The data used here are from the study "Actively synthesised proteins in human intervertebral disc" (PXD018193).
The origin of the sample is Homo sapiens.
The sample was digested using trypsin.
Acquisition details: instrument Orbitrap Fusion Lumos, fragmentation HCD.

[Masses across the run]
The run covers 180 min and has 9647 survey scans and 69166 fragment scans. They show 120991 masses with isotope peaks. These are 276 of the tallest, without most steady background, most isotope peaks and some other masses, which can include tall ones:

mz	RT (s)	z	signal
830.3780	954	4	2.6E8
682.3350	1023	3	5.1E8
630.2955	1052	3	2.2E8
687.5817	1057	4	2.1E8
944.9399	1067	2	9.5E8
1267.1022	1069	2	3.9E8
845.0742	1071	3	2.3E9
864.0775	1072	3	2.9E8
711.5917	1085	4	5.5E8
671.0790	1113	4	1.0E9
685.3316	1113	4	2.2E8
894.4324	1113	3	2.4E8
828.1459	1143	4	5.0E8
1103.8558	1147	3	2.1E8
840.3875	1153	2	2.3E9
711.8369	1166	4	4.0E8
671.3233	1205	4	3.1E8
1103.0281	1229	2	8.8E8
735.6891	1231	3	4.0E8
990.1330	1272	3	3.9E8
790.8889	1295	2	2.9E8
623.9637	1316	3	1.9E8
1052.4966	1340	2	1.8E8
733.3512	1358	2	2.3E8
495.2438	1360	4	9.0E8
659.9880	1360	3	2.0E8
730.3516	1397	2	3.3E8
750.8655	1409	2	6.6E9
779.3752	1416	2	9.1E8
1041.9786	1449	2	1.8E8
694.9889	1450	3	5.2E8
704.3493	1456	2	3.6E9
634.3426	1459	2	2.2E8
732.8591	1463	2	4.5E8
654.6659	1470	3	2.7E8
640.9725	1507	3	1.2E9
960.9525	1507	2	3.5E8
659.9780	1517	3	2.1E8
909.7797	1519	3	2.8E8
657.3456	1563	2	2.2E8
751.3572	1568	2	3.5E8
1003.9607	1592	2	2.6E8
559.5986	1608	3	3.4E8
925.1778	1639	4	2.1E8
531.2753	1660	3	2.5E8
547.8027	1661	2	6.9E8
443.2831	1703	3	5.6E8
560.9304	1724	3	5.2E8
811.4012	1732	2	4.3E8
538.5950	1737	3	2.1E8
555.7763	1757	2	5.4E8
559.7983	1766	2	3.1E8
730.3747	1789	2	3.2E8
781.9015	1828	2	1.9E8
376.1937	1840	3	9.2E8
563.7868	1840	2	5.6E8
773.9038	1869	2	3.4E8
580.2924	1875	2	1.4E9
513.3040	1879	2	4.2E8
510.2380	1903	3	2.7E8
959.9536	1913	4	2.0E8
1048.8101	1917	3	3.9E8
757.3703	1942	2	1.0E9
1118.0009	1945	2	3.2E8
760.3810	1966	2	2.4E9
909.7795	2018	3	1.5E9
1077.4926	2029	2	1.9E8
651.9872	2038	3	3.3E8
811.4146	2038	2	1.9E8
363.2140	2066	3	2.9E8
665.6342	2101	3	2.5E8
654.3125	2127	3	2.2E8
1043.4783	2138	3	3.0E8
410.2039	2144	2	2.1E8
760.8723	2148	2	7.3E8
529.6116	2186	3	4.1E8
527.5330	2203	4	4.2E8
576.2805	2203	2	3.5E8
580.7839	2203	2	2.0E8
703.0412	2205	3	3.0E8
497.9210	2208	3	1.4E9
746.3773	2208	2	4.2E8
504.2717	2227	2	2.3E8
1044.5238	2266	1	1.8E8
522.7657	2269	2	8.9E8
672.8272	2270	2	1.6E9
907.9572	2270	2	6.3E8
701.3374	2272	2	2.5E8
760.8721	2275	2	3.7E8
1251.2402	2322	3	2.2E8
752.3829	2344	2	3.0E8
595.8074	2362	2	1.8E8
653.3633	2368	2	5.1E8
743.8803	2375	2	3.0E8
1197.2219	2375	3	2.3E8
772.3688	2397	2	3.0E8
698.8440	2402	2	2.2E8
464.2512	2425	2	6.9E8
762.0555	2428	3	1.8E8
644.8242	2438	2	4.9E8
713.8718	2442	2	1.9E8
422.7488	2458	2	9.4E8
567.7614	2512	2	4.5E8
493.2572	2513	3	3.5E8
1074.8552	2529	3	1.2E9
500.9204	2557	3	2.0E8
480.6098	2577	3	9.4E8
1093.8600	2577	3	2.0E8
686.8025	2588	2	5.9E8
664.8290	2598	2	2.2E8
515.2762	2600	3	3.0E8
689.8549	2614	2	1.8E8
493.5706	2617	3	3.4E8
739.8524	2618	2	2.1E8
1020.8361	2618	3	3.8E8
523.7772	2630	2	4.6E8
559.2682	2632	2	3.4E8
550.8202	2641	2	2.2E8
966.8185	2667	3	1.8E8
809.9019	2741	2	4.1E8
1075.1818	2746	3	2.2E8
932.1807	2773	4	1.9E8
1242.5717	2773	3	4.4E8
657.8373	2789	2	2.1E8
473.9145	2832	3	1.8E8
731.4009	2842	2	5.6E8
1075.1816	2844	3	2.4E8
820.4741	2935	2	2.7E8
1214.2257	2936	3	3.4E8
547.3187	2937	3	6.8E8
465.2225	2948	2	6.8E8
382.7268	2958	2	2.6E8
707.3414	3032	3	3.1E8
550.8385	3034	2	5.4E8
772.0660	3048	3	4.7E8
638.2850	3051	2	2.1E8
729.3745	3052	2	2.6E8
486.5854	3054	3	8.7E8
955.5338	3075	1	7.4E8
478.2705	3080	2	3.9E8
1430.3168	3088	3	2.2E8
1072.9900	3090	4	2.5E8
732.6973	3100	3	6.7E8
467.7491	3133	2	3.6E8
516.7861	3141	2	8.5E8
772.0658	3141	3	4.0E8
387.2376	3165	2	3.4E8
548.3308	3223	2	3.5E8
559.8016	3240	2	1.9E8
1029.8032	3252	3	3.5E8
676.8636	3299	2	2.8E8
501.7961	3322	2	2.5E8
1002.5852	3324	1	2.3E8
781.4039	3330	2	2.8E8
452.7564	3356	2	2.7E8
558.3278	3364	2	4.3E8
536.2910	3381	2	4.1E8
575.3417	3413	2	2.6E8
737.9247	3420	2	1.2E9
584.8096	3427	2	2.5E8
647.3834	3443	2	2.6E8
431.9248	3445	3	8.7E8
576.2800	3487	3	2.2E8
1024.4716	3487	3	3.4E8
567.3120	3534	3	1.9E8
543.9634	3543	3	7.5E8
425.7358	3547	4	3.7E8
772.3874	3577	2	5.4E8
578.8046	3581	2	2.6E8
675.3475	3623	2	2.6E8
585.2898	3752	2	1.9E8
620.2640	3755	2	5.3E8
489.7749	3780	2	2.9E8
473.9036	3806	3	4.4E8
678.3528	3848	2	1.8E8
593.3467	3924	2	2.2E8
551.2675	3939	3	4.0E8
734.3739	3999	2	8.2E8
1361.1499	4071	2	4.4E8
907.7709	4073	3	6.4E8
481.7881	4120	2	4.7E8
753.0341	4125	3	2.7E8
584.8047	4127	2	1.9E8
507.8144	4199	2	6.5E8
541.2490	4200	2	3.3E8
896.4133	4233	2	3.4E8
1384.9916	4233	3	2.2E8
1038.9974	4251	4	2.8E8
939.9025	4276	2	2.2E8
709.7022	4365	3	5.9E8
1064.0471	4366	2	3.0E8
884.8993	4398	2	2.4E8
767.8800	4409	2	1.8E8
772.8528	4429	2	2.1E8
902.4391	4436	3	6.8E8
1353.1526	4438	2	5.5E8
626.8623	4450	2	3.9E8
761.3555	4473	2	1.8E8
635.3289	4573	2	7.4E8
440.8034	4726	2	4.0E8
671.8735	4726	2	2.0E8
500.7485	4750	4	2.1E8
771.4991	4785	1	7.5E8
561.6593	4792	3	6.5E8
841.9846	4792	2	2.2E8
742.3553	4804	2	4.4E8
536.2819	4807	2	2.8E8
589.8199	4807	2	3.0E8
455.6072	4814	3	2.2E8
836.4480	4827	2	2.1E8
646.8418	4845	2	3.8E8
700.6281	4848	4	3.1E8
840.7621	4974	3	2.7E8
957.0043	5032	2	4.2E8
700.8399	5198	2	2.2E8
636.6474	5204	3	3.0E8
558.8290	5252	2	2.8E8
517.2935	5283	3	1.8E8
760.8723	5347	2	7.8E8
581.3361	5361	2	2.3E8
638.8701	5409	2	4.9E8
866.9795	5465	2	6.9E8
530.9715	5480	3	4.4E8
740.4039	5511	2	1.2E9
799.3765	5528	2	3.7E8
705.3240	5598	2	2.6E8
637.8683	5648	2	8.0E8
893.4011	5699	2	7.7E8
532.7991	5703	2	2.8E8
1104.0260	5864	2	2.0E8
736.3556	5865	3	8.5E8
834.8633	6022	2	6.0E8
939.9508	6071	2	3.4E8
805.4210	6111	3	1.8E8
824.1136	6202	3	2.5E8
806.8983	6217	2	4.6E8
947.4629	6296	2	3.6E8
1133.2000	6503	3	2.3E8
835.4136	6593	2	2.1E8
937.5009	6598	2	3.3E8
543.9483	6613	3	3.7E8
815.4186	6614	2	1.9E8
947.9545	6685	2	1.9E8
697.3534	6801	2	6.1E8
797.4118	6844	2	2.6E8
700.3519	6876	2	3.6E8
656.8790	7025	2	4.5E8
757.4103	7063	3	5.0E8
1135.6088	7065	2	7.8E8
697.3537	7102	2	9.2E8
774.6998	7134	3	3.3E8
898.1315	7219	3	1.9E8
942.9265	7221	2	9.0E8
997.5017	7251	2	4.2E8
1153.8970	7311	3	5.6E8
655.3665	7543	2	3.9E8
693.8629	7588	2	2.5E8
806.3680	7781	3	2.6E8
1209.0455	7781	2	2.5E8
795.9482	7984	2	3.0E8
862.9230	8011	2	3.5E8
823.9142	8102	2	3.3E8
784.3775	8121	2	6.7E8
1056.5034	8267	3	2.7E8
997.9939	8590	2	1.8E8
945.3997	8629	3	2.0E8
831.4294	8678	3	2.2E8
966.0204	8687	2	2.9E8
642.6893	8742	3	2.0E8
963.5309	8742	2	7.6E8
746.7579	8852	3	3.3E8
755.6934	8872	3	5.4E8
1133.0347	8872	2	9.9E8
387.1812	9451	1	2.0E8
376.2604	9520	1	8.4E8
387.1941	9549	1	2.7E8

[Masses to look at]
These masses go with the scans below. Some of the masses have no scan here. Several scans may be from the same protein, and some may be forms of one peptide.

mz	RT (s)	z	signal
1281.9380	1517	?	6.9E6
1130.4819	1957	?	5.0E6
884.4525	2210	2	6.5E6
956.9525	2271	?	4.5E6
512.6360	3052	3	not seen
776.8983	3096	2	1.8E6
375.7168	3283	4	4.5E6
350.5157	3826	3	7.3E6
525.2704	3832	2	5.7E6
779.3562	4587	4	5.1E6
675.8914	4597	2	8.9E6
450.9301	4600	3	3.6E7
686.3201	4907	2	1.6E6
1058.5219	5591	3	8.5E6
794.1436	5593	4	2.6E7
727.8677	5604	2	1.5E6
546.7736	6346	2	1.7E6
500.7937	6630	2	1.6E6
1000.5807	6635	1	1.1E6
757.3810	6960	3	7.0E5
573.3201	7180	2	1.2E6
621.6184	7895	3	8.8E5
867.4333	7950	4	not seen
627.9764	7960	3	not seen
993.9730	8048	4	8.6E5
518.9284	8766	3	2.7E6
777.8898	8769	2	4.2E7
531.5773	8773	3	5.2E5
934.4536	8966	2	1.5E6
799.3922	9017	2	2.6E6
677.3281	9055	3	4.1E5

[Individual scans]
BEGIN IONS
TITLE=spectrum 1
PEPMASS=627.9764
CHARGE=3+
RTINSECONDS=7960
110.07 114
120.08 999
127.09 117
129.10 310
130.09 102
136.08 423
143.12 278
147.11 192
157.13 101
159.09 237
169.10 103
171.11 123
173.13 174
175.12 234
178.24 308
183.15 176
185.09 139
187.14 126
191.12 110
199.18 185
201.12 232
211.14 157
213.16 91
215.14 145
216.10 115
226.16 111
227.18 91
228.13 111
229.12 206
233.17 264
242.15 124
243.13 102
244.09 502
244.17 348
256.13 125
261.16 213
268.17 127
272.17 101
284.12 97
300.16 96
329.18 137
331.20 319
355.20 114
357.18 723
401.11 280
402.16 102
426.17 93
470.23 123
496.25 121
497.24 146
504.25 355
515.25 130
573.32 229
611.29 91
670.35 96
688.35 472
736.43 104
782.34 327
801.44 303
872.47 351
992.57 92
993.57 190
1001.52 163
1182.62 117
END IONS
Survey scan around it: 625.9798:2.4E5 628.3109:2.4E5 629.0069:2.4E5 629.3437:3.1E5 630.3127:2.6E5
Ion assignments: 147.11 y1, 244.17 y2, 331.20 y3, 573.32 y5, 688.35 y6, 801.44 y7, 872.47 y8, 1001.52 y9, 244.09 b2, 357.18 b3, 504.25 b4, 782.34 b6, 129.10 y1-H2O, 130.09 y1-NH3, 226.16 y2-H2O, 670.35 y6-H2O, 216.10 a2, 329.18 a3, 185.09 SP internal, 201.12 DL-CO internal, 215.14 LE-CO internal, 229.12 DL internal, 233.17 LF-CO internal, 243.13 LE internal, 261.16 LF internal, 300.16 VEA internal, 426.17 FYD internal, 120.08 imm. F, 136.08 imm. Y
Shortlist: {"[+57.0215]-ADLFYDVEALDLESPK": 0.75, "none of these": 0.25}

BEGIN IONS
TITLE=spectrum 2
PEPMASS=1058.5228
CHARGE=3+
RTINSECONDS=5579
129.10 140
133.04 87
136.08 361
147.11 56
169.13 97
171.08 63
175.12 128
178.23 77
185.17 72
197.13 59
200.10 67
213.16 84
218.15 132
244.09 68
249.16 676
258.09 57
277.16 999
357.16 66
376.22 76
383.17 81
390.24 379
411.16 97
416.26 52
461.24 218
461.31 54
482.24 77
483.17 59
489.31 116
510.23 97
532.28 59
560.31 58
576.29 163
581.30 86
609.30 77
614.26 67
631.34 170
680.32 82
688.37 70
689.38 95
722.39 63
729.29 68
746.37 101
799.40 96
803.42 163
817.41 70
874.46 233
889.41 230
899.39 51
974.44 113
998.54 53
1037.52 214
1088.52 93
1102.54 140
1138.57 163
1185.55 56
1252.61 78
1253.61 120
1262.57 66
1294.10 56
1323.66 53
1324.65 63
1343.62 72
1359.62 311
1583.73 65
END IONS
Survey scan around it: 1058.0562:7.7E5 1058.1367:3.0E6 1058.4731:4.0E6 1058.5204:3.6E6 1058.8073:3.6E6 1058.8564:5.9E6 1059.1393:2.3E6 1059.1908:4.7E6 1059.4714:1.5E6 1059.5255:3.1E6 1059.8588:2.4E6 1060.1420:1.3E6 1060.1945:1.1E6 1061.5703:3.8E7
Ion assignments: 147.11 y1, 218.15 y2, 461.24 y4, 631.34 y6, 746.37 y7, 1102.54 y11, 1262.57 y12, 1359.62 y13, 680.32 y13^2, 1088.52 y20^2, 1185.55 y22^2, 277.16 b2, 390.24 b3, 489.31 b4, 998.54 b9, 129.10 y1-H2O, 974.44 y18-H2O^2, 249.16 a2, 461.31 a4, 185.17 IV-CO internal, 213.16 IV internal, 244.09 NE internal, 258.09 PC[+57.0215] internal, 411.16 TDGH internal, 614.26 PC[+57.0215]GGLE internal, 688.37 PLEGYK internal, 133.04 imm. C(cam), 136.08 imm. Y
Shortlist: {"YLIVVTDGHPLEGYKEPC[+57.0215]GGLEDAVNEAK": 0.99}

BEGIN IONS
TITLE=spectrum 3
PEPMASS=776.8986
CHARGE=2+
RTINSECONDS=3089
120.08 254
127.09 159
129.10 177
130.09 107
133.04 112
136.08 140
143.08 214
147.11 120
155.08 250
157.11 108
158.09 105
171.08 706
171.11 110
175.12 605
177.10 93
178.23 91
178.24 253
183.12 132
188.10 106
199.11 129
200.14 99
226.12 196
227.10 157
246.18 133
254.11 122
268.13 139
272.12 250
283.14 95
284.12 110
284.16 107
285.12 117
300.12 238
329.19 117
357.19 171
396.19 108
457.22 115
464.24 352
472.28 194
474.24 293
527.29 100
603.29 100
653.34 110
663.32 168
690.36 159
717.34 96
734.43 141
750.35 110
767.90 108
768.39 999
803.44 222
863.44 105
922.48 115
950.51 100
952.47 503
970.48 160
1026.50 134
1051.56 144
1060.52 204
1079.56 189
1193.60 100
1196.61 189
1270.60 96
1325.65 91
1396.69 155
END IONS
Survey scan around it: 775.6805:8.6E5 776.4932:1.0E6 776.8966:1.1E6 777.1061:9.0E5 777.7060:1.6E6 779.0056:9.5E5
Ion assignments: 175.12 y1, 474.24 y4, 603.29 y5, 750.35 y6, 863.44 y7, 1026.50 y8, 1196.61 y10, 1325.65 y11, 663.32 y11^2, 1396.69 y12, 357.19 b3, 527.29 b5, 690.36 b6, 803.44 b7, 950.51 b8, 1079.56 b9, 1193.60 b10, 157.11 y1-H2O, 158.09 y1-NH3, 457.22 y4-NH3, 329.19 a3, 1051.56 a9, 767.90 precursor-H2O^2, 768.39 precursor-NH3^2, 171.11 GL internal, 120.08 imm. F, 136.08 imm. Y
Shortlist: {"RAEGLYLFENGQR": 0.99}

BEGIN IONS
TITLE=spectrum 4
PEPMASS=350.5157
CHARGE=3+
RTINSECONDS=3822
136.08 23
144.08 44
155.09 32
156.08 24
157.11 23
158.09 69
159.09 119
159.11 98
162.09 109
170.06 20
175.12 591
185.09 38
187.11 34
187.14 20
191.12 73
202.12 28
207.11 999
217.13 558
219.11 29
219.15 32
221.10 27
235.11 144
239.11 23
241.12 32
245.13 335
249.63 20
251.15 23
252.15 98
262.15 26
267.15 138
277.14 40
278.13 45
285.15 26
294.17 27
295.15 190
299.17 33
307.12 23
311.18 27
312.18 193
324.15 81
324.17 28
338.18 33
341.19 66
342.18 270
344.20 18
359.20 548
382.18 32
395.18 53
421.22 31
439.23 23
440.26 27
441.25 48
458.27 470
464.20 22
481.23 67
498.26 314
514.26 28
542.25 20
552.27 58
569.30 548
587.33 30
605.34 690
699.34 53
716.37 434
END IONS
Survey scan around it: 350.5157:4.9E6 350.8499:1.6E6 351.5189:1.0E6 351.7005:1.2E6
Ion assignments: 175.12 y1, 312.18 y2, 498.26 y3, 249.63 y3^2, 569.30 y4, 285.15 y4^2, 716.37 y5, 187.11 b2, 157.11 y1-H2O, 158.09 y1-NH3, 294.17 y2-H2O, 295.15 y2-NH3, 481.23 y3-NH3, 241.12 y3-NH3^2, 552.27 y4-NH3, 699.34 y5-NH3, 159.11 a2, 382.18 SFF internal, 395.18 AWH internal, 542.25 FAWH internal, 159.09 imm. W
Shortlist: {"VSFFAWHR": 0.99}

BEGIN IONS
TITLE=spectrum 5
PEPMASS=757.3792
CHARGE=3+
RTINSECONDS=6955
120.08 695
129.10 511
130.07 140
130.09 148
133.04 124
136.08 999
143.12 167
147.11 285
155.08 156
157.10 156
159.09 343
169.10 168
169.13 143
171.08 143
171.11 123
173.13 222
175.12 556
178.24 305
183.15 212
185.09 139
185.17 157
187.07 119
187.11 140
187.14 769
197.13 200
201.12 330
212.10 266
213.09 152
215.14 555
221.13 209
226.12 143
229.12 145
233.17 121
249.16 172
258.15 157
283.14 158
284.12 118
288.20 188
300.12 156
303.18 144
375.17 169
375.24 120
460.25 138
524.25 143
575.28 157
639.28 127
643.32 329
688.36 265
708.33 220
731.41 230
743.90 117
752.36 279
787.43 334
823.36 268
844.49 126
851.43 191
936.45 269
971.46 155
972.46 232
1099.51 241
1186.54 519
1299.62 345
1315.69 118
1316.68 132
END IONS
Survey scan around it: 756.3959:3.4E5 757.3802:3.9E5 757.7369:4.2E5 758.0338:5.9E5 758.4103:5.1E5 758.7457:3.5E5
Ion assignments: 175.12 y1, 303.18 y3, 643.32 y7, 971.46 y10, 972.46 b8, 120.08 imm. F
Shortlist: {"[+57.0215]-FHISPEGFLTINDVGPADAGR": 0.20, "FH[+57.0215]ISPEGFLTINDVGPADAGR": 0.15, "none of these": 0.65}

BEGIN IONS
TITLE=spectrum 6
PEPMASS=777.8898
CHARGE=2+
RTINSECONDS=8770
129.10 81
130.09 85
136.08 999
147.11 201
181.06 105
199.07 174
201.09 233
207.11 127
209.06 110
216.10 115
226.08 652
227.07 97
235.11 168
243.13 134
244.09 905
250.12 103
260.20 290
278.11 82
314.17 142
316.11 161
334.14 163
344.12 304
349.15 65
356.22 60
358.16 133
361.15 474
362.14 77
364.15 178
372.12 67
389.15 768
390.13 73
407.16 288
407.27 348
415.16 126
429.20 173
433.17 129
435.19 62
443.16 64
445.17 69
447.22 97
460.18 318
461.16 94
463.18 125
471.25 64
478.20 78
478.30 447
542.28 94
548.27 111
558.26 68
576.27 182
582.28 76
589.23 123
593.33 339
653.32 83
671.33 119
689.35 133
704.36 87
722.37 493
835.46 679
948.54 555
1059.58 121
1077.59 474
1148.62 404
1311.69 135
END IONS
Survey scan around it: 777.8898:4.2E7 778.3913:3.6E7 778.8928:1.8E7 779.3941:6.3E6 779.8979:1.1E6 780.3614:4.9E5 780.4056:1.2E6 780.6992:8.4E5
Ion assignments: 147.11 y1, 260.20 y2, 407.27 y3, 478.30 y4, 593.33 y5, 722.37 y6, 835.46 y7, 948.54 y8, 1077.59 y9, 1148.62 y10, 1311.69 y11, 244.09 b2, 407.16 b3, 478.20 b4, 129.10 y1-H2O, 130.09 y1-NH3, 704.36 y6-H2O, 1059.58 y9-H2O, 226.08 b2-H2O, 227.07 b2-NH3, 389.15 b3-H2O, 390.13 b3-NH3, 460.18 b4-H2O, 461.16 b4-NH3, 589.23 b5-H2O, 216.10 a2, 201.09 AE internal, 207.11 YA-CO internal, 235.11 YA internal, 243.13 EL internal, 250.12 NY-CO internal, 278.11 NY internal, 314.17 AEL internal, 316.11 EDA internal, 334.14 DAF internal, 349.15 NYA internal, 356.22 ELL internal, 358.16 LED internal, 364.15 YAE internal, 429.20 LEDA internal, 447.22 DAFL internal, 463.18 EDAF internal, 471.25 LLED internal, 136.08 imm. Y
Shortlist: {"ENYAELLEDAFLK": 0.99}

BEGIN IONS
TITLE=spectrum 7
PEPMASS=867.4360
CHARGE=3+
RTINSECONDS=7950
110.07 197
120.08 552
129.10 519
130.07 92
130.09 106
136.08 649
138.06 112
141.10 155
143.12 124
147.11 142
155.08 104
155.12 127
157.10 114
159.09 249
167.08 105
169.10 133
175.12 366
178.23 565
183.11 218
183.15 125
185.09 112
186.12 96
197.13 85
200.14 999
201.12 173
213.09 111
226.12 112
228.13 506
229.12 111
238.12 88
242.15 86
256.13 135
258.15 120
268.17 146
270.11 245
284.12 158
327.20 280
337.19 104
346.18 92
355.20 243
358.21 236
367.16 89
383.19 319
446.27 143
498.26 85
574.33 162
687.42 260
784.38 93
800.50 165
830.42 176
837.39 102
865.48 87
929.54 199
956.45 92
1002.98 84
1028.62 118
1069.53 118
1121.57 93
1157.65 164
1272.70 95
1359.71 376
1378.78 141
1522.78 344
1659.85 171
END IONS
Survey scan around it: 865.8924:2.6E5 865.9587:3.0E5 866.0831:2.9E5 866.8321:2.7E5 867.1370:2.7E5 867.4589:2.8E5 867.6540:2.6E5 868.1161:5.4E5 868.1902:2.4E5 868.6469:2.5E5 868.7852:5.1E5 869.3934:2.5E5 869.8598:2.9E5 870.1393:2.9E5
Ion assignments: 175.12 y1, 446.27 y4, 574.33 y5, 687.42 y6, 800.50 y7, 929.54 y8, 1028.62 y9, 1157.65 y10, 1359.71 y12, 1522.78 y13, 1659.85 y14, 830.42 y14^2, 228.13 b2, 327.20 b3, 186.12 y3-H2O^2, 200.14 a2, 201.12 EV-CO internal, 229.12 EV internal, 242.15 IQ internal, 110.07 imm. H, 136.08 imm. Y, 159.09 imm. W
Shortlist: {"NLVWN[+0.9840]AGALHYSDEVEIIQGLTR at M+1": 0.30, "none of these": 0.70}

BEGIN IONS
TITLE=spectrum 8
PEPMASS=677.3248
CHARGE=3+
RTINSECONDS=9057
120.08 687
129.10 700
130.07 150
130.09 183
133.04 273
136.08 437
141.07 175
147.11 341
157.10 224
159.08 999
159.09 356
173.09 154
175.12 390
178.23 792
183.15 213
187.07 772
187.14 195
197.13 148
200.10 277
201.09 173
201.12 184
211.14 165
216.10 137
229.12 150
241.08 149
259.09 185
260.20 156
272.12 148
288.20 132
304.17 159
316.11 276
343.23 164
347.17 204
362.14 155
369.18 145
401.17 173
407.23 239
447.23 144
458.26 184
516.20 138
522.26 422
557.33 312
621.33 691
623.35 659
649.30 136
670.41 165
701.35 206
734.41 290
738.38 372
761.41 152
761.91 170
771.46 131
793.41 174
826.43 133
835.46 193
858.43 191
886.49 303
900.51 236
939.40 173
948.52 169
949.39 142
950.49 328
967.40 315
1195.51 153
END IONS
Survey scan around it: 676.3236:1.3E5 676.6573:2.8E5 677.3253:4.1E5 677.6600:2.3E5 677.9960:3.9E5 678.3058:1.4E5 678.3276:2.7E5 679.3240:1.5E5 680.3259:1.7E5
Ion assignments: no assignments
Shortlist: none found

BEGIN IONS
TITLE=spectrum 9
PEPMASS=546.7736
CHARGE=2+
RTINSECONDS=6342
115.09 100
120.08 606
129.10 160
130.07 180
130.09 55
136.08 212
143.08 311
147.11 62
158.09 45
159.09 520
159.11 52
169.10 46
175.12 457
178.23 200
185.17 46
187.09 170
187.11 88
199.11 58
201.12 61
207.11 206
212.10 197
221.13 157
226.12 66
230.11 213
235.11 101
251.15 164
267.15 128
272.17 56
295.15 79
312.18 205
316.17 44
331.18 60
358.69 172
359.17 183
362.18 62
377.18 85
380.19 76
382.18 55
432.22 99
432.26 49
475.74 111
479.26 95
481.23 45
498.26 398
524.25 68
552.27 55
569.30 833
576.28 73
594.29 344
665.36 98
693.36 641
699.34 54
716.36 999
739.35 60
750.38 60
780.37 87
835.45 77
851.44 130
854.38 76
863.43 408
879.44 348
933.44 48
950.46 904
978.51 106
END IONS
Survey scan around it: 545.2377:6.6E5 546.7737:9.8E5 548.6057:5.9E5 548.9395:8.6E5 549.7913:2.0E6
Compared with scan 4, this peptide measures about 43.01 Da heavier. The peaks in common include that scan's y1, y2, y3, y4 and y5. Moved by the same mass: that scan's b2 to 230.11.
Ion assignments: 175.12 y1, 312.18 y2, 498.26 y3, 569.30 y4, 716.36 y5, 358.69 y5^2, 863.43 y6, 432.22 y6^2, 950.46 y7, 475.74 y7^2, 143.08 b1, 230.11 b2, 377.18 b3, 524.25 b4, 158.09 y1-NH3, 295.15 y2-NH3, 481.23 y3-NH3, 552.27 y4-NH3, 699.34 y5-NH3, 933.44 y7-NH3, 212.10 b2-H2O, 359.17 b3-H2O, 115.09 a1, 207.11 SF-CO internal, 235.11 SF internal, 382.18 SFF internal, 120.08 imm. F, 159.09 imm. W
Shortlist: {"[+43.0058]-VSFFAWHR": 0.90}

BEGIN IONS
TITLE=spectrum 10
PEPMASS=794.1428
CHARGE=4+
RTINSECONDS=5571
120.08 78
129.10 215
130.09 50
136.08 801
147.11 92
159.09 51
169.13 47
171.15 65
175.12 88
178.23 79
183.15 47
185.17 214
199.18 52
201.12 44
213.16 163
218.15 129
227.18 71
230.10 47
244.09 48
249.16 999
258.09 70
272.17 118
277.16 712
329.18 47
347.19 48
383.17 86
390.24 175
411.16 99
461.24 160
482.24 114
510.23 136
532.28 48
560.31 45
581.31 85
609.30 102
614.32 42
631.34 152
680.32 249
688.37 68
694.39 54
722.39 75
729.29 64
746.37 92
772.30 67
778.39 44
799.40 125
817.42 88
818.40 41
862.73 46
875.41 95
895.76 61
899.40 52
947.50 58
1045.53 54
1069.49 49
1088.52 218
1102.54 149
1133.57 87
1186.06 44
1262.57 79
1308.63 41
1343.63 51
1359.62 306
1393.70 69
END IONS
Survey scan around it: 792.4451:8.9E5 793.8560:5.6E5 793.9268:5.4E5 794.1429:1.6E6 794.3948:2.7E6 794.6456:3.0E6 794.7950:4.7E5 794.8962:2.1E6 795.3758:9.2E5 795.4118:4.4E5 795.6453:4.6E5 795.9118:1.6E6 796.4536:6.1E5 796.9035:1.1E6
Same neutral mass as scan 2, in a different charge state and at about the same time. Recurring here: scan 2's y4, y6, y7, y11, y12, y13, y13^2 and y20^2.
Ion assignments: 147.11 y1, 218.15 y2, 347.19 y3, 461.24 y4, 631.34 y6, 746.37 y7, 875.41 y8, 1045.53 y10, 1102.54 y11, 1262.57 y12, 1359.62 y13, 680.32 y13^2, 1088.52 y20^2, 862.73 y24^3, 895.76 y25^3, 277.16 b2, 390.24 b3, 129.10 y1-H2O, 130.09 y1-NH3, 201.12 y2-NH3, 329.18 y3-H2O, 614.32 y6-NH3, 947.50 b17-H2O^2, 249.16 a2, 185.17 IV-CO internal, 199.18 LI-CO internal, 213.16 IV internal, 227.18 LI internal, 230.10 PC[+57.0215]-CO internal, 244.09 NE internal, 258.09 PC[+57.0215] internal, 411.16 TDGH internal, 688.37 PLEGYK internal, 136.08 imm. Y
Shortlist: {"YLIVVTDGHPLEGYKEPC[+57.0215]GGLEDAVNEAK": 0.99}

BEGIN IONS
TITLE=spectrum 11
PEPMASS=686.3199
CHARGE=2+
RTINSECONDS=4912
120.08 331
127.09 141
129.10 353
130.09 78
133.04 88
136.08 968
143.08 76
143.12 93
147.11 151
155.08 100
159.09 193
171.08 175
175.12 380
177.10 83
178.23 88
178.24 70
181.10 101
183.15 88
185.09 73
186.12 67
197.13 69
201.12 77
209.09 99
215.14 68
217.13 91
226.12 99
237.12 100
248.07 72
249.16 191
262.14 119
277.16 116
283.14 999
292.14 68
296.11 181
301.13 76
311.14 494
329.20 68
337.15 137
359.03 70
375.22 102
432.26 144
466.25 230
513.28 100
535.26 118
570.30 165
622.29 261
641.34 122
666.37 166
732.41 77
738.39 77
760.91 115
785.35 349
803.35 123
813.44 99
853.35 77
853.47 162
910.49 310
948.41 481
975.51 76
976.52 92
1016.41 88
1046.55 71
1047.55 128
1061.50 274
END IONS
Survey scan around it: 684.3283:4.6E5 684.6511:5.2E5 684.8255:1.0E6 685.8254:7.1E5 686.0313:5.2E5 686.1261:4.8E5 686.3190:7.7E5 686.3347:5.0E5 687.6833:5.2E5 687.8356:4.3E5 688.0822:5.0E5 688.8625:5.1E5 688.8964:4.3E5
Ion assignments: 147.11 y1, 262.14 y2, 375.22 y3, 535.26 y4, 622.29 y5, 785.35 y6, 948.41 y7, 1061.50 y8, 311.14 b2, 129.10 y1-H2O, 130.09 y1-NH3, 283.14 a2, 248.07 SC[+57.0215] internal, 249.16 YI-CO internal, 277.16 YI internal, 120.08 imm. F, 133.04 imm. C(cam), 136.08 imm. Y
Shortlist: {"FYIYYSC[+57.0215]LDK": 0.99}

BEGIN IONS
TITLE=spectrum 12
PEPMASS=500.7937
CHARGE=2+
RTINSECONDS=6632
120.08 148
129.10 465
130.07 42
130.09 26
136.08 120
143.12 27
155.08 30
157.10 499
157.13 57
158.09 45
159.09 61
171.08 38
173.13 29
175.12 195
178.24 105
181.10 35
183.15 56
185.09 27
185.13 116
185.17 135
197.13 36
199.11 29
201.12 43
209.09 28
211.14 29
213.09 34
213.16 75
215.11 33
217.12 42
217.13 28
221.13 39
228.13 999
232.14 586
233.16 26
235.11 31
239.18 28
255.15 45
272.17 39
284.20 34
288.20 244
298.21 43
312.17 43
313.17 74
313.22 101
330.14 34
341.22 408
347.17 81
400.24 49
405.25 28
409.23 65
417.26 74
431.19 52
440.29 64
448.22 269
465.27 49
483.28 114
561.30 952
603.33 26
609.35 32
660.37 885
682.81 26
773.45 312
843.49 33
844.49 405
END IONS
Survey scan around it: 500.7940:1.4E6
Ion assignments: 175.12 y1, 232.14 y2, 347.17 y3, 448.22 y4, 561.30 y5, 660.37 y6, 773.45 y7, 844.49 y8, 157.10 b1, 228.13 b2, 341.22 b3, 440.29 b4, 158.09 y1-NH3, 215.11 y2-NH3, 330.14 y3-NH3, 431.19 y4-NH3, 129.10 a1, 313.22 a3, 157.13 AL-CO internal, 185.13 AL internal, 185.17 LV-CO internal, 213.16 LV internal, 284.20 ALV internal
Shortlist: {"[+43.0058]-IALVITDGR": 0.90}

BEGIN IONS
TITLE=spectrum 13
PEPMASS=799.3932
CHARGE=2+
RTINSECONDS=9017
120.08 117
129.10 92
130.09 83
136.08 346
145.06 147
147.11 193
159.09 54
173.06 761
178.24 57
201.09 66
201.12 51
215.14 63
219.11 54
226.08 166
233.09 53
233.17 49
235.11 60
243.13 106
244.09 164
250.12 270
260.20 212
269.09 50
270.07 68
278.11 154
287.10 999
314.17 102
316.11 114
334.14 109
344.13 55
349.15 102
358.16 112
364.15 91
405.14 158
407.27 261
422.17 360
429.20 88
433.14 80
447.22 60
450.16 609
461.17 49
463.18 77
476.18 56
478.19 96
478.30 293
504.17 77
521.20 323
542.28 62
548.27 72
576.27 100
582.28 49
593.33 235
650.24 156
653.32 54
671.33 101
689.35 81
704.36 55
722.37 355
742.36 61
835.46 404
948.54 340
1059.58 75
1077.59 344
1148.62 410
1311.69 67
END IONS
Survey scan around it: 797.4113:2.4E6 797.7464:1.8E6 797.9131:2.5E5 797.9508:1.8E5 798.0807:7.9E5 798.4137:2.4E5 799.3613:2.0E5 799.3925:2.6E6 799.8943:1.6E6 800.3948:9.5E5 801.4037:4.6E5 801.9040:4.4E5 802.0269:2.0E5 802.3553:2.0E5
Relative to scan 6, the neutral mass is about 43.01 Da heavier. Shared peaks include scan 6's y4, y5, y6, y7, y8, y9, y10 and y11. Moved by the same mass: scan 6's b2 to 287.10, b3 to 450.16, b4 to 521.20.
Ion assignments: 147.11 y1, 260.20 y2, 407.27 y3, 478.30 y4, 593.33 y5, 722.37 y6, 835.46 y7, 948.54 y8, 1077.59 y9, 1148.62 y10, 1311.69 y11, 173.06 b1, 287.10 b2, 450.16 b3, 521.20 b4, 650.24 b5, 129.10 y1-H2O, 130.09 y1-NH3, 704.36 y6-H2O, 1059.58 y9-H2O, 269.09 b2-H2O, 270.07 b2-NH3, 433.14 b3-NH3, 504.17 b4-NH3, 145.06 a1, 422.17 a3, 201.09 AE internal, 215.14 EL-CO internal, 219.11 AF internal, 235.11 YA internal, 243.13 EL internal, 250.12 NY-CO internal, 278.11 NY internal, 314.17 AEL internal, 316.11 EDA internal, 334.14 DAF internal, 349.15 NYA internal, 358.16 LED internal, 364.15 YAE internal, 429.20 LEDA internal, 447.22 DAFL internal, 463.18 EDAF internal, 478.19 NYAE internal, 120.08 imm. F, 136.08 imm. Y
Shortlist: {"[+43.0058]-ENYAELLEDAFLK": 0.90}

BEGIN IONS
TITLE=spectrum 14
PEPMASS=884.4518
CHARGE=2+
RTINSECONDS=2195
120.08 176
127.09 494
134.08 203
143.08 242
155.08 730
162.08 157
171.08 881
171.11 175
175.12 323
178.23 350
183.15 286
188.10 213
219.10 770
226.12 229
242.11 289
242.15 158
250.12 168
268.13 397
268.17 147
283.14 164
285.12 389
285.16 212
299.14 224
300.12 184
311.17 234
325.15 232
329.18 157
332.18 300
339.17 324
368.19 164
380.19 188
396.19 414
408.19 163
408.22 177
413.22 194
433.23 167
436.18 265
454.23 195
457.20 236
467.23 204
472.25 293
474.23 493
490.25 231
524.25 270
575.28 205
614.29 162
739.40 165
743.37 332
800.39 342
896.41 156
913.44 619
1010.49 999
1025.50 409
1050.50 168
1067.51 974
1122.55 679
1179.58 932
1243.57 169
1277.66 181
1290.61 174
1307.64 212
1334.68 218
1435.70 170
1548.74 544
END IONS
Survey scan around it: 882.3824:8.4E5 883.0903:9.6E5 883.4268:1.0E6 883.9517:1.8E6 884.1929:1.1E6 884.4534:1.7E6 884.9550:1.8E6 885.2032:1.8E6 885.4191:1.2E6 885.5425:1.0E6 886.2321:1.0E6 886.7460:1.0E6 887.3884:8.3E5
Ion assignments: no assignments
Shortlist: not identified

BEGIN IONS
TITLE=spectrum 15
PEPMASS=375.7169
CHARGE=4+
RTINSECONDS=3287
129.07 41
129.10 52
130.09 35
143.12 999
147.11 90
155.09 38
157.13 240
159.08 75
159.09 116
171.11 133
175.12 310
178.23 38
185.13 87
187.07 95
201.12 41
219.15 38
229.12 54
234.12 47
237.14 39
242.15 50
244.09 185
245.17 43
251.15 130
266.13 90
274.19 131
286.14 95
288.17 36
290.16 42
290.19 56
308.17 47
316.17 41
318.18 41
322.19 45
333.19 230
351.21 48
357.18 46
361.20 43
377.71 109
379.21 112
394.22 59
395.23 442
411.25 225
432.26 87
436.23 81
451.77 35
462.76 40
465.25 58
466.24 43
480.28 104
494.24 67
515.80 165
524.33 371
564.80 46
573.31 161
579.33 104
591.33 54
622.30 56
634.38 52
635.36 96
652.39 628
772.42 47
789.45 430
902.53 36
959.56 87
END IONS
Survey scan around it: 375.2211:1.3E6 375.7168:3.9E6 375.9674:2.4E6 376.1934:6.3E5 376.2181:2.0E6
Ion assignments: 175.12 y1, 274.19 y2, 411.25 y3, 524.33 y4, 652.39 y5, 789.45 y6, 395.23 y6^2, 902.53 y7, 451.77 y7^2, 959.56 y8, 480.28 y8^2, 515.80 y9^2, 573.31 y10^2, 185.13 b2, 242.15 b3, 394.22 y3-NH3, 635.36 y5-NH3, 318.18 y5-NH3^2, 772.42 y6-NH3, 564.80 y10-NH3^2, 157.13 a2, 129.07 AG internal, 143.12 GL-CO internal, 159.08 DA-CO internal, 171.11 GL internal, 187.07 DA internal, 201.12 LD-CO internal, 229.12 LD internal, 237.14 HV internal, 244.09 DAG internal, 251.15 LH internal, 266.13 HQ internal, 286.14 GLD internal, 308.17 GLH internal, 357.18 AGLD internal, 379.21 LHQ internal, 436.23 GLHQ internal
Shortlist: {"LAGLDAGLHQLHVR": 0.99}

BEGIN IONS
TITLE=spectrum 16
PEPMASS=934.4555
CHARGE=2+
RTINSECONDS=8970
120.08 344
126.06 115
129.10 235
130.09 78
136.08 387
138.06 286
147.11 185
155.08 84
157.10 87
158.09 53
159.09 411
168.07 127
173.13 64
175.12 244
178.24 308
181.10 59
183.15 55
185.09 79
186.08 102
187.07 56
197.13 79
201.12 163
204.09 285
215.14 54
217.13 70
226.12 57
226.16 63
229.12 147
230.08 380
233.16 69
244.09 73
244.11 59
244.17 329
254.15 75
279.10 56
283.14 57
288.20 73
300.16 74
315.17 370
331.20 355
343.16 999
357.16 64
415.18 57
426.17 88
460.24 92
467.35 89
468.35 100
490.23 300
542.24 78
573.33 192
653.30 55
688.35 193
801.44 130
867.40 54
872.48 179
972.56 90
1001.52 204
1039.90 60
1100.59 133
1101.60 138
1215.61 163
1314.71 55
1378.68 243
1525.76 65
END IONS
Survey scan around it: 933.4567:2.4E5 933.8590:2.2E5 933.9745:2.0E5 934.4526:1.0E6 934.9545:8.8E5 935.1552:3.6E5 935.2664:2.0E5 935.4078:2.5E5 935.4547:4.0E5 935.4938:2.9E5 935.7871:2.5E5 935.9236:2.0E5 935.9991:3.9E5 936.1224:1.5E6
Ion assignments: 147.11 y1, 244.17 y2, 331.20 y3, 460.24 y4, 573.33 y5, 688.35 y6, 801.44 y7, 872.48 y8, 1001.52 y9, 1100.59 y10, 1215.61 y11, 1378.68 y12, 1525.76 y13, 230.08 b2, 343.16 b3, 490.23 b4, 653.30 b5, 867.40 b7, 129.10 y1-H2O, 130.09 y1-NH3, 226.16 y2-H2O, 315.17 a3, 157.10 SP-CO internal, 185.09 SP internal, 201.12 DL-CO internal, 229.12 DL internal, 279.10 YD internal, 300.16 VEA internal, 415.18 DVEA internal, 426.17 FYD internal, 120.08 imm. F, 136.08 imm. Y, 1101.60 y10 isotope
Shortlist: {"[+43.0058]-ADLFYDVEALDLESPK": 0.85, "none of these": 0.15}

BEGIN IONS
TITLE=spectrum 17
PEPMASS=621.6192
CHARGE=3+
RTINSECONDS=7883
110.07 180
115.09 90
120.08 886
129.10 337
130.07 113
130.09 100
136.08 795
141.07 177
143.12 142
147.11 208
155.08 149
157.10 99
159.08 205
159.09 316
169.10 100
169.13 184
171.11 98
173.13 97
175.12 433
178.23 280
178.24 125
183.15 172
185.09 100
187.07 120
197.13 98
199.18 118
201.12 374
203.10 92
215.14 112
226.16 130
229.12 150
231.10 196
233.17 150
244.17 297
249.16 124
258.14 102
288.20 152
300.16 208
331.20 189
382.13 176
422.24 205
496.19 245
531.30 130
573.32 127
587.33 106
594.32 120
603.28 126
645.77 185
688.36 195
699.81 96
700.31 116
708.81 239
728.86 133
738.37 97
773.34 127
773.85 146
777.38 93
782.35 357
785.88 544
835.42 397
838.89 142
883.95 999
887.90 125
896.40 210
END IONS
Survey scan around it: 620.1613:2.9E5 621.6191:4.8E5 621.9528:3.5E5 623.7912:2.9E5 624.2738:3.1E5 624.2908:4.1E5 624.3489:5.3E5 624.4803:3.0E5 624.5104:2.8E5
Relative to scan 16, the neutral mass is about 5.06 Da lighter. The peaks in common include scan 16's y1, y2, y3, y5 and y6.
Ion assignments: 147.11 y1, 244.17 y2, 331.20 y3, 573.32 y5, 688.36 y6, 708.81 y12^2, 782.35 y13^2, 838.89 y14^2, 896.40 y15^2, 187.07 b2, 300.16 b3, 129.10 y1-H2O, 130.09 y1-NH3, 226.16 y2-H2O, 157.10 y3-H2O^2, 699.81 y12-H2O^2, 773.34 y13-H2O^2, 773.85 y13-NH3^2, 887.90 y15-NH3^2, 159.08 a2, 120.08 imm. F, 136.08 imm. Y, 700.31 y12-H2O^2 isotope
Shortlist: {"ADLFYDVEALDLESPK with a calcium ion in place of two protons (+37.947 Da) (unlocalised)": 0.90}

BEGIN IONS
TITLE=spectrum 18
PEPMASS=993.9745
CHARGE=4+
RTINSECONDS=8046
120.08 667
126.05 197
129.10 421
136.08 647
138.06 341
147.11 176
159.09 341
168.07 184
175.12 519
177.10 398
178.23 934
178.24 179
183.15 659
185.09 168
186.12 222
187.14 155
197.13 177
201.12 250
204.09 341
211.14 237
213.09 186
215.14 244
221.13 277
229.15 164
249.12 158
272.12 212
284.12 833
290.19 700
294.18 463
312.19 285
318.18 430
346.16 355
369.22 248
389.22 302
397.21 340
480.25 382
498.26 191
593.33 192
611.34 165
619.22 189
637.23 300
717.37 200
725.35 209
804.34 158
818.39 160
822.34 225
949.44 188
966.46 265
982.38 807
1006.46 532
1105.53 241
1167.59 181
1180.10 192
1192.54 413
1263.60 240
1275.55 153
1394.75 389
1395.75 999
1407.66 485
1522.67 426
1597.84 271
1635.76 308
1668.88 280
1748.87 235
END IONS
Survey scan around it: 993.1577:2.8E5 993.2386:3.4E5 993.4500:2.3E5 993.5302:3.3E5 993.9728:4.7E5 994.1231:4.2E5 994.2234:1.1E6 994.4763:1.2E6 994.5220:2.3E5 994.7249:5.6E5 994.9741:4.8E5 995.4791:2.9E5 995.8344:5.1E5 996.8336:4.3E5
Ion assignments: 147.11 y1, 725.35 y6, 949.44 y8, 1006.46 y9, 1105.53 y10, 1192.54 y11, 1263.60 y12, 1407.66 y14, 1522.67 y15, 1635.76 y16, 818.39 y16^2, 1748.87 y17, 1180.10 y23^2, 186.12 b1, 346.16 b2, 822.34 b6, 982.38 b7, 129.10 y1-H2O, 804.34 b6-H2O, 1275.55 b10-H2O, 272.12 SSP internal, 284.12 PAD internal, 294.18 PIT-H2O internal, 312.19 PIT internal, 397.21 PADI internal, 498.26 PADIT internal, 611.34 PADITI internal, 637.23 PDYTC[+57.0215] internal, 120.08 imm. F, 136.08 imm. Y
Shortlist: {"[+57.0215]-KC[+57.0215]PDYTC[+57.0215]PITFSSPADITILLDGSASVGSHNFDTTK": 0.40, "none of these": 0.60}

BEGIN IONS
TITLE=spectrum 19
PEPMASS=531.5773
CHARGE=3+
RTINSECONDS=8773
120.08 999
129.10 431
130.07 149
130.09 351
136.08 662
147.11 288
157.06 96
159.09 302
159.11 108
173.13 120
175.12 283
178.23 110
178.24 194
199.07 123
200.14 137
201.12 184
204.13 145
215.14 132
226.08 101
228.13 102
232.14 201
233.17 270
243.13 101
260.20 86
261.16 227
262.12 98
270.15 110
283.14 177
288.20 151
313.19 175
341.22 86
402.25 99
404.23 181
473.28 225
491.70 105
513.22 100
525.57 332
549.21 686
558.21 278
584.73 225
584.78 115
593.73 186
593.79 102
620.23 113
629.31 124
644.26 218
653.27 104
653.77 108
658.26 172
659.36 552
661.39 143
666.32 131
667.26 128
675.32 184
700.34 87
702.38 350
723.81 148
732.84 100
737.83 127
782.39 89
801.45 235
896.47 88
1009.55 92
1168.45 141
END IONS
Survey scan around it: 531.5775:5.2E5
Ion assignments: 147.11 y1, 260.20 y2, 204.13 y3^2, 593.79 y10^2, 675.32 y11^2, 129.10 y1-H2O, 130.09 y1-NH3, 584.78 y10-H2O^2, 666.32 y11-H2O^2, 226.08 b2-H2O, 1168.45 b10-H2O, 525.57 precursor-H2O^3, 120.08 imm. F, 136.08 imm. Y
Shortlist: {"ENYAELLEDAFLK with a calcium ion in place of two protons (+37.947 Da); the site is not settled": 0.35, "none of these": 0.65}

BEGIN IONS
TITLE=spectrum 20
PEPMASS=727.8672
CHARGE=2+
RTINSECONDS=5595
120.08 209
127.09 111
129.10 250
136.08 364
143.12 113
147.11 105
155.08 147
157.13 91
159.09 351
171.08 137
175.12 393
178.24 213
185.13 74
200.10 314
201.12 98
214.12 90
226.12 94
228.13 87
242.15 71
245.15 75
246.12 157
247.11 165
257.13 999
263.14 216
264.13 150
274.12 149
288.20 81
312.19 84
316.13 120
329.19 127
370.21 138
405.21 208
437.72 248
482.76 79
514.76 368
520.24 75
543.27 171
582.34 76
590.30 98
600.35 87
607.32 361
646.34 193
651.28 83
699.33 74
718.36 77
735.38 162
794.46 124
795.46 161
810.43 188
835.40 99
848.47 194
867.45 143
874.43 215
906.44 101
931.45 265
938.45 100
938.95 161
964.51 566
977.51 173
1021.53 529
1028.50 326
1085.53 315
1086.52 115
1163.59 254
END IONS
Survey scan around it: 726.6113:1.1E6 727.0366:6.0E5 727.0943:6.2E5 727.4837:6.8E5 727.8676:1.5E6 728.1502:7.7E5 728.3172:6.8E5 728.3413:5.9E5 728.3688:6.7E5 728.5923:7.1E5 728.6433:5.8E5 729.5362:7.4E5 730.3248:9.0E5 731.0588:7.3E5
Ion assignments: 175.12 y1, 329.19 y3, 646.34 y6, 874.43 y8, 437.72 y8^2, 931.45 y9, 1028.50 y10, 514.76 y10^2, 1085.53 y11, 543.27 y11^2, 200.10 b2, 257.13 b3, 370.21 b4, 582.34 y6-CH4SO, 810.43 y8-CH4SO, 867.45 y9-CH4SO, 964.51 y10-CH4SO, 482.76 y10-CH4SO^2, 1021.53 y11-CH4SO, 228.13 GLG internal
Shortlist: {"[+43.0058]-GVGLGPGPMGLM[+15.9949]GPR": 0.80, "none of these": 0.20}

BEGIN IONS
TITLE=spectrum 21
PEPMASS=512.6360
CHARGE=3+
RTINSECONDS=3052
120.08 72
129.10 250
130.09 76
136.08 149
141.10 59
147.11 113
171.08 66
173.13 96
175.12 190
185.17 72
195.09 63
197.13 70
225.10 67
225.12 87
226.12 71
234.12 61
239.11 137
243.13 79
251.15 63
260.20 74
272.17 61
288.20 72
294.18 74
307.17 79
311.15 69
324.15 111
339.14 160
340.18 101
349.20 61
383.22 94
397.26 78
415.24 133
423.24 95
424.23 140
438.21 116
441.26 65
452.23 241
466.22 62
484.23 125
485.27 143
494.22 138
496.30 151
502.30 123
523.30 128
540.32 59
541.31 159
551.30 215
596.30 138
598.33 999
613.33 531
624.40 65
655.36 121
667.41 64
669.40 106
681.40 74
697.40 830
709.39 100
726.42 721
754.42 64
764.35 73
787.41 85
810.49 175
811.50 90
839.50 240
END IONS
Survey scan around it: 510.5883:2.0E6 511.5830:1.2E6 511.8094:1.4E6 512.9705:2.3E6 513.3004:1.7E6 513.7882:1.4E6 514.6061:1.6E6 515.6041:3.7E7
Ion assignments: 147.11 y1, 260.20 y2, 397.26 y3, 541.31 y5, 598.33 y6, 697.40 y7, 349.20 y7^2, 810.49 y8, 485.27 b4, 613.33 b5, 307.17 b5^2, 726.42 b6, 839.50 b7, 129.10 y1-H2O, 130.09 y1-NH3, 523.30 y5-H2O, 226.12 b2-NH3, 596.30 b5-NH3, 709.39 b6-NH3, 811.50 a7, 225.10 SH internal, 225.12 LE-H2O internal, 243.13 LE internal, 251.15 HL internal, 339.14 GGSH internal
Shortlist: {"[+57.0215]-KGLEQLLVGGSHLK": 0.70, "none of these": 0.30}

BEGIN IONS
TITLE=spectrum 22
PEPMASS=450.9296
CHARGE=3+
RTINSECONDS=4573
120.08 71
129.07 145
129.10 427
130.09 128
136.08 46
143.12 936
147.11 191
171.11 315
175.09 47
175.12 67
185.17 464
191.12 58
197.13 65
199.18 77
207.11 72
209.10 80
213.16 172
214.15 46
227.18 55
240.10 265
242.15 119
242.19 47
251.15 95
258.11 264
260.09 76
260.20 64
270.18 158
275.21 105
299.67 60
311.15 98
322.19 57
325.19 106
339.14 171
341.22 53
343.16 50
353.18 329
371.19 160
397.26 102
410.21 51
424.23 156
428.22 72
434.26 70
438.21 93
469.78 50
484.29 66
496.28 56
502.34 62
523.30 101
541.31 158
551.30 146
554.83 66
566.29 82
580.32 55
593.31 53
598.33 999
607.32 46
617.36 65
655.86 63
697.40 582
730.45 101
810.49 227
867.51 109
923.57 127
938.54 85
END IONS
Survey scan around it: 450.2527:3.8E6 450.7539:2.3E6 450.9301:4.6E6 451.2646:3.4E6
Ion assignments: 147.11 y1, 260.20 y2, 397.26 y3, 484.29 y4, 598.33 y6, 299.67 y6^2, 697.40 y7, 923.57 y9, 171.11 b2, 428.22 b4, 129.10 y1-H2O, 130.09 y1-NH3, 242.19 y2-H2O, 523.30 y5-H2O, 580.32 y6-H2O, 143.12 a2, 185.17 LV-CO internal, 199.18 LL-CO internal, 213.16 LV internal, 214.15 QL-CO internal, 227.18 LL internal, 240.10 EQ-H2O internal, 242.15 QL internal, 251.15 HL internal, 258.11 EQ internal, 270.18 LVG internal, 339.14 GGSH internal, 353.18 LEQ-H2O internal, 371.19 LEQ internal
Shortlist: {"GLEQLLVGGSHLK": 0.99}

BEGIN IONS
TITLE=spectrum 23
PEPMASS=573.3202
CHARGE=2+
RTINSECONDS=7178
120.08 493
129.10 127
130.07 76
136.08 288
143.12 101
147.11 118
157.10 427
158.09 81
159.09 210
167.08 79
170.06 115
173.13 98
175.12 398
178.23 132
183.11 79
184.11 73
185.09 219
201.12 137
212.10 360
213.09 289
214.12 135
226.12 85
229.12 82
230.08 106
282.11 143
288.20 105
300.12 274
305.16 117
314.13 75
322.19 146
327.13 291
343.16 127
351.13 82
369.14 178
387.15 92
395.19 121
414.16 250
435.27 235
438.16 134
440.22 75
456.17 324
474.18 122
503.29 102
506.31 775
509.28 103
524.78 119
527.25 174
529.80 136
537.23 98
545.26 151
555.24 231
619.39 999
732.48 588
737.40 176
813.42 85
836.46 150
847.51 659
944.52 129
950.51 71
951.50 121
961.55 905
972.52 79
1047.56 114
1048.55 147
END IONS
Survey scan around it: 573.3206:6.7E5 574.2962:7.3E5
Ion assignments: 175.12 y1, 322.19 y2, 435.27 y3, 506.31 y4, 619.39 y5, 732.48 y6, 847.51 y7, 961.55 y8, 529.80 y9^2, 185.09 b2, 414.16 b4, 527.25 b5, 158.09 y1-NH3, 305.16 y2-NH3, 944.52 y8-NH3, 167.08 b2-H2O, 282.11 b3-NH3, 157.10 a2, 184.11 PN-CO internal, 201.12 DL-CO internal, 212.10 PN internal, 229.12 DL internal, 230.08 ND internal, 327.13 PND internal, 343.16 NDL internal, 440.22 PNDL internal, 120.08 imm. F
Shortlist: {"SPNDLLALFR": 0.99}

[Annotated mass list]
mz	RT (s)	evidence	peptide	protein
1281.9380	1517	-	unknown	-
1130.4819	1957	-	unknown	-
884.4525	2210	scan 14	unknown	-
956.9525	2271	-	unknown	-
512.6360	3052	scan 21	[+57.0215]-KGLEQLLVGGSHLK (uncertain)	COL6A1, if the peptide is right
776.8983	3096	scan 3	RAEGLYLFENGQR	CLEC11A
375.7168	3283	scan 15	LAGLDAGLHQLHVR	CLEC11A
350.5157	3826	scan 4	VSFFAWHR	CLEC11A
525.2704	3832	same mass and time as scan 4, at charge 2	VSFFAWHR	CLEC11A
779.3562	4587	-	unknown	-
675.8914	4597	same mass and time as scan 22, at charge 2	GLEQLLVGGSHLK	COL6A1
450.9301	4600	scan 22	GLEQLLVGGSHLK	COL6A1
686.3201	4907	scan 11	FYIYYSC[+57.0215]LDK	HHIPL2
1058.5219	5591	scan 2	YLIVVTDGHPLEGYKEPC[+57.0215]GGLEDAVNEAK	COL6A1
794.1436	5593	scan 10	YLIVVTDGHPLEGYKEPC[+57.0215]GGLEDAVNEAK	COL6A1
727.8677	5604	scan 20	[+43.0058]-GVGLGPGPMGLM[+15.9949]GPR (uncertain)	COL1A2, if the peptide is right
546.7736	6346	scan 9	[+43.0058]-VSFFAWHR	CLEC11A
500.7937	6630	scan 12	[+43.0058]-IALVITDGR	COL6A1
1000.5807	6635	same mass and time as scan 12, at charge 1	[+43.0058]-IALVITDGR	COL6A1
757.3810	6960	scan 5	[+57.0215]-FHISPEGFLTINDVGPADAGR (only a guess)	PXDN, if the peptide is right
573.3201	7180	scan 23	SPNDLLALFR	PXDN
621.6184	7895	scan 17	ADLFYDVEALDLESPK, carrying a calcium ion in place of two protons (+37.947 Da) at an undetermined site	HRG
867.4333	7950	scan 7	NLVWN[+0.9840]AGALHYSDEVEIIQGLTR at M+1 (only a guess)	COL6A1, if the peptide is right
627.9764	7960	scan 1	[+57.0215]-ADLFYDVEALDLESPK (uncertain)	HRG, if the peptide is right
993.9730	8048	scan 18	[+57.0215]-KC[+57.0215]PDYTC[+57.0215]PITFSSPADITILLDGSASVGSHNFDTTK (only a guess)	COL6A1, if the peptide is right
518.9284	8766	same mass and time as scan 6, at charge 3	ENYAELLEDAFLK	COL6A1
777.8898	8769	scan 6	ENYAELLEDAFLK	COL6A1
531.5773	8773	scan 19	ENYAELLEDAFLK with a calcium ion in place of two protons (+37.947 Da); the site is not settled (only a guess)	COL6A1, if the peptide is right
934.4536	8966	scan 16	[+43.0058]-ADLFYDVEALDLESPK	HRG
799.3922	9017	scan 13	[+43.0058]-ENYAELLEDAFLK	COL6A1
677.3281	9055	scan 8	unknown	-

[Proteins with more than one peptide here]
- Scans 2, 6, 10, 12, 13 and 22: 4 peptides of Collagen alpha-1(VI) chain (COL6A1, P12109). These scans cover residues 136-148, 152-180, 723-731 and 791-803 of its 1028 residues. Scans 7, 18, 19 and 21 may belong here too.
- Scans 3, 4, 9 and 15: 3 peptides of C-type lectin domain family 11 member A (CLEC11A, Q9Y240). These scans cover residues 115-128 and 246-266 of its 323 residues.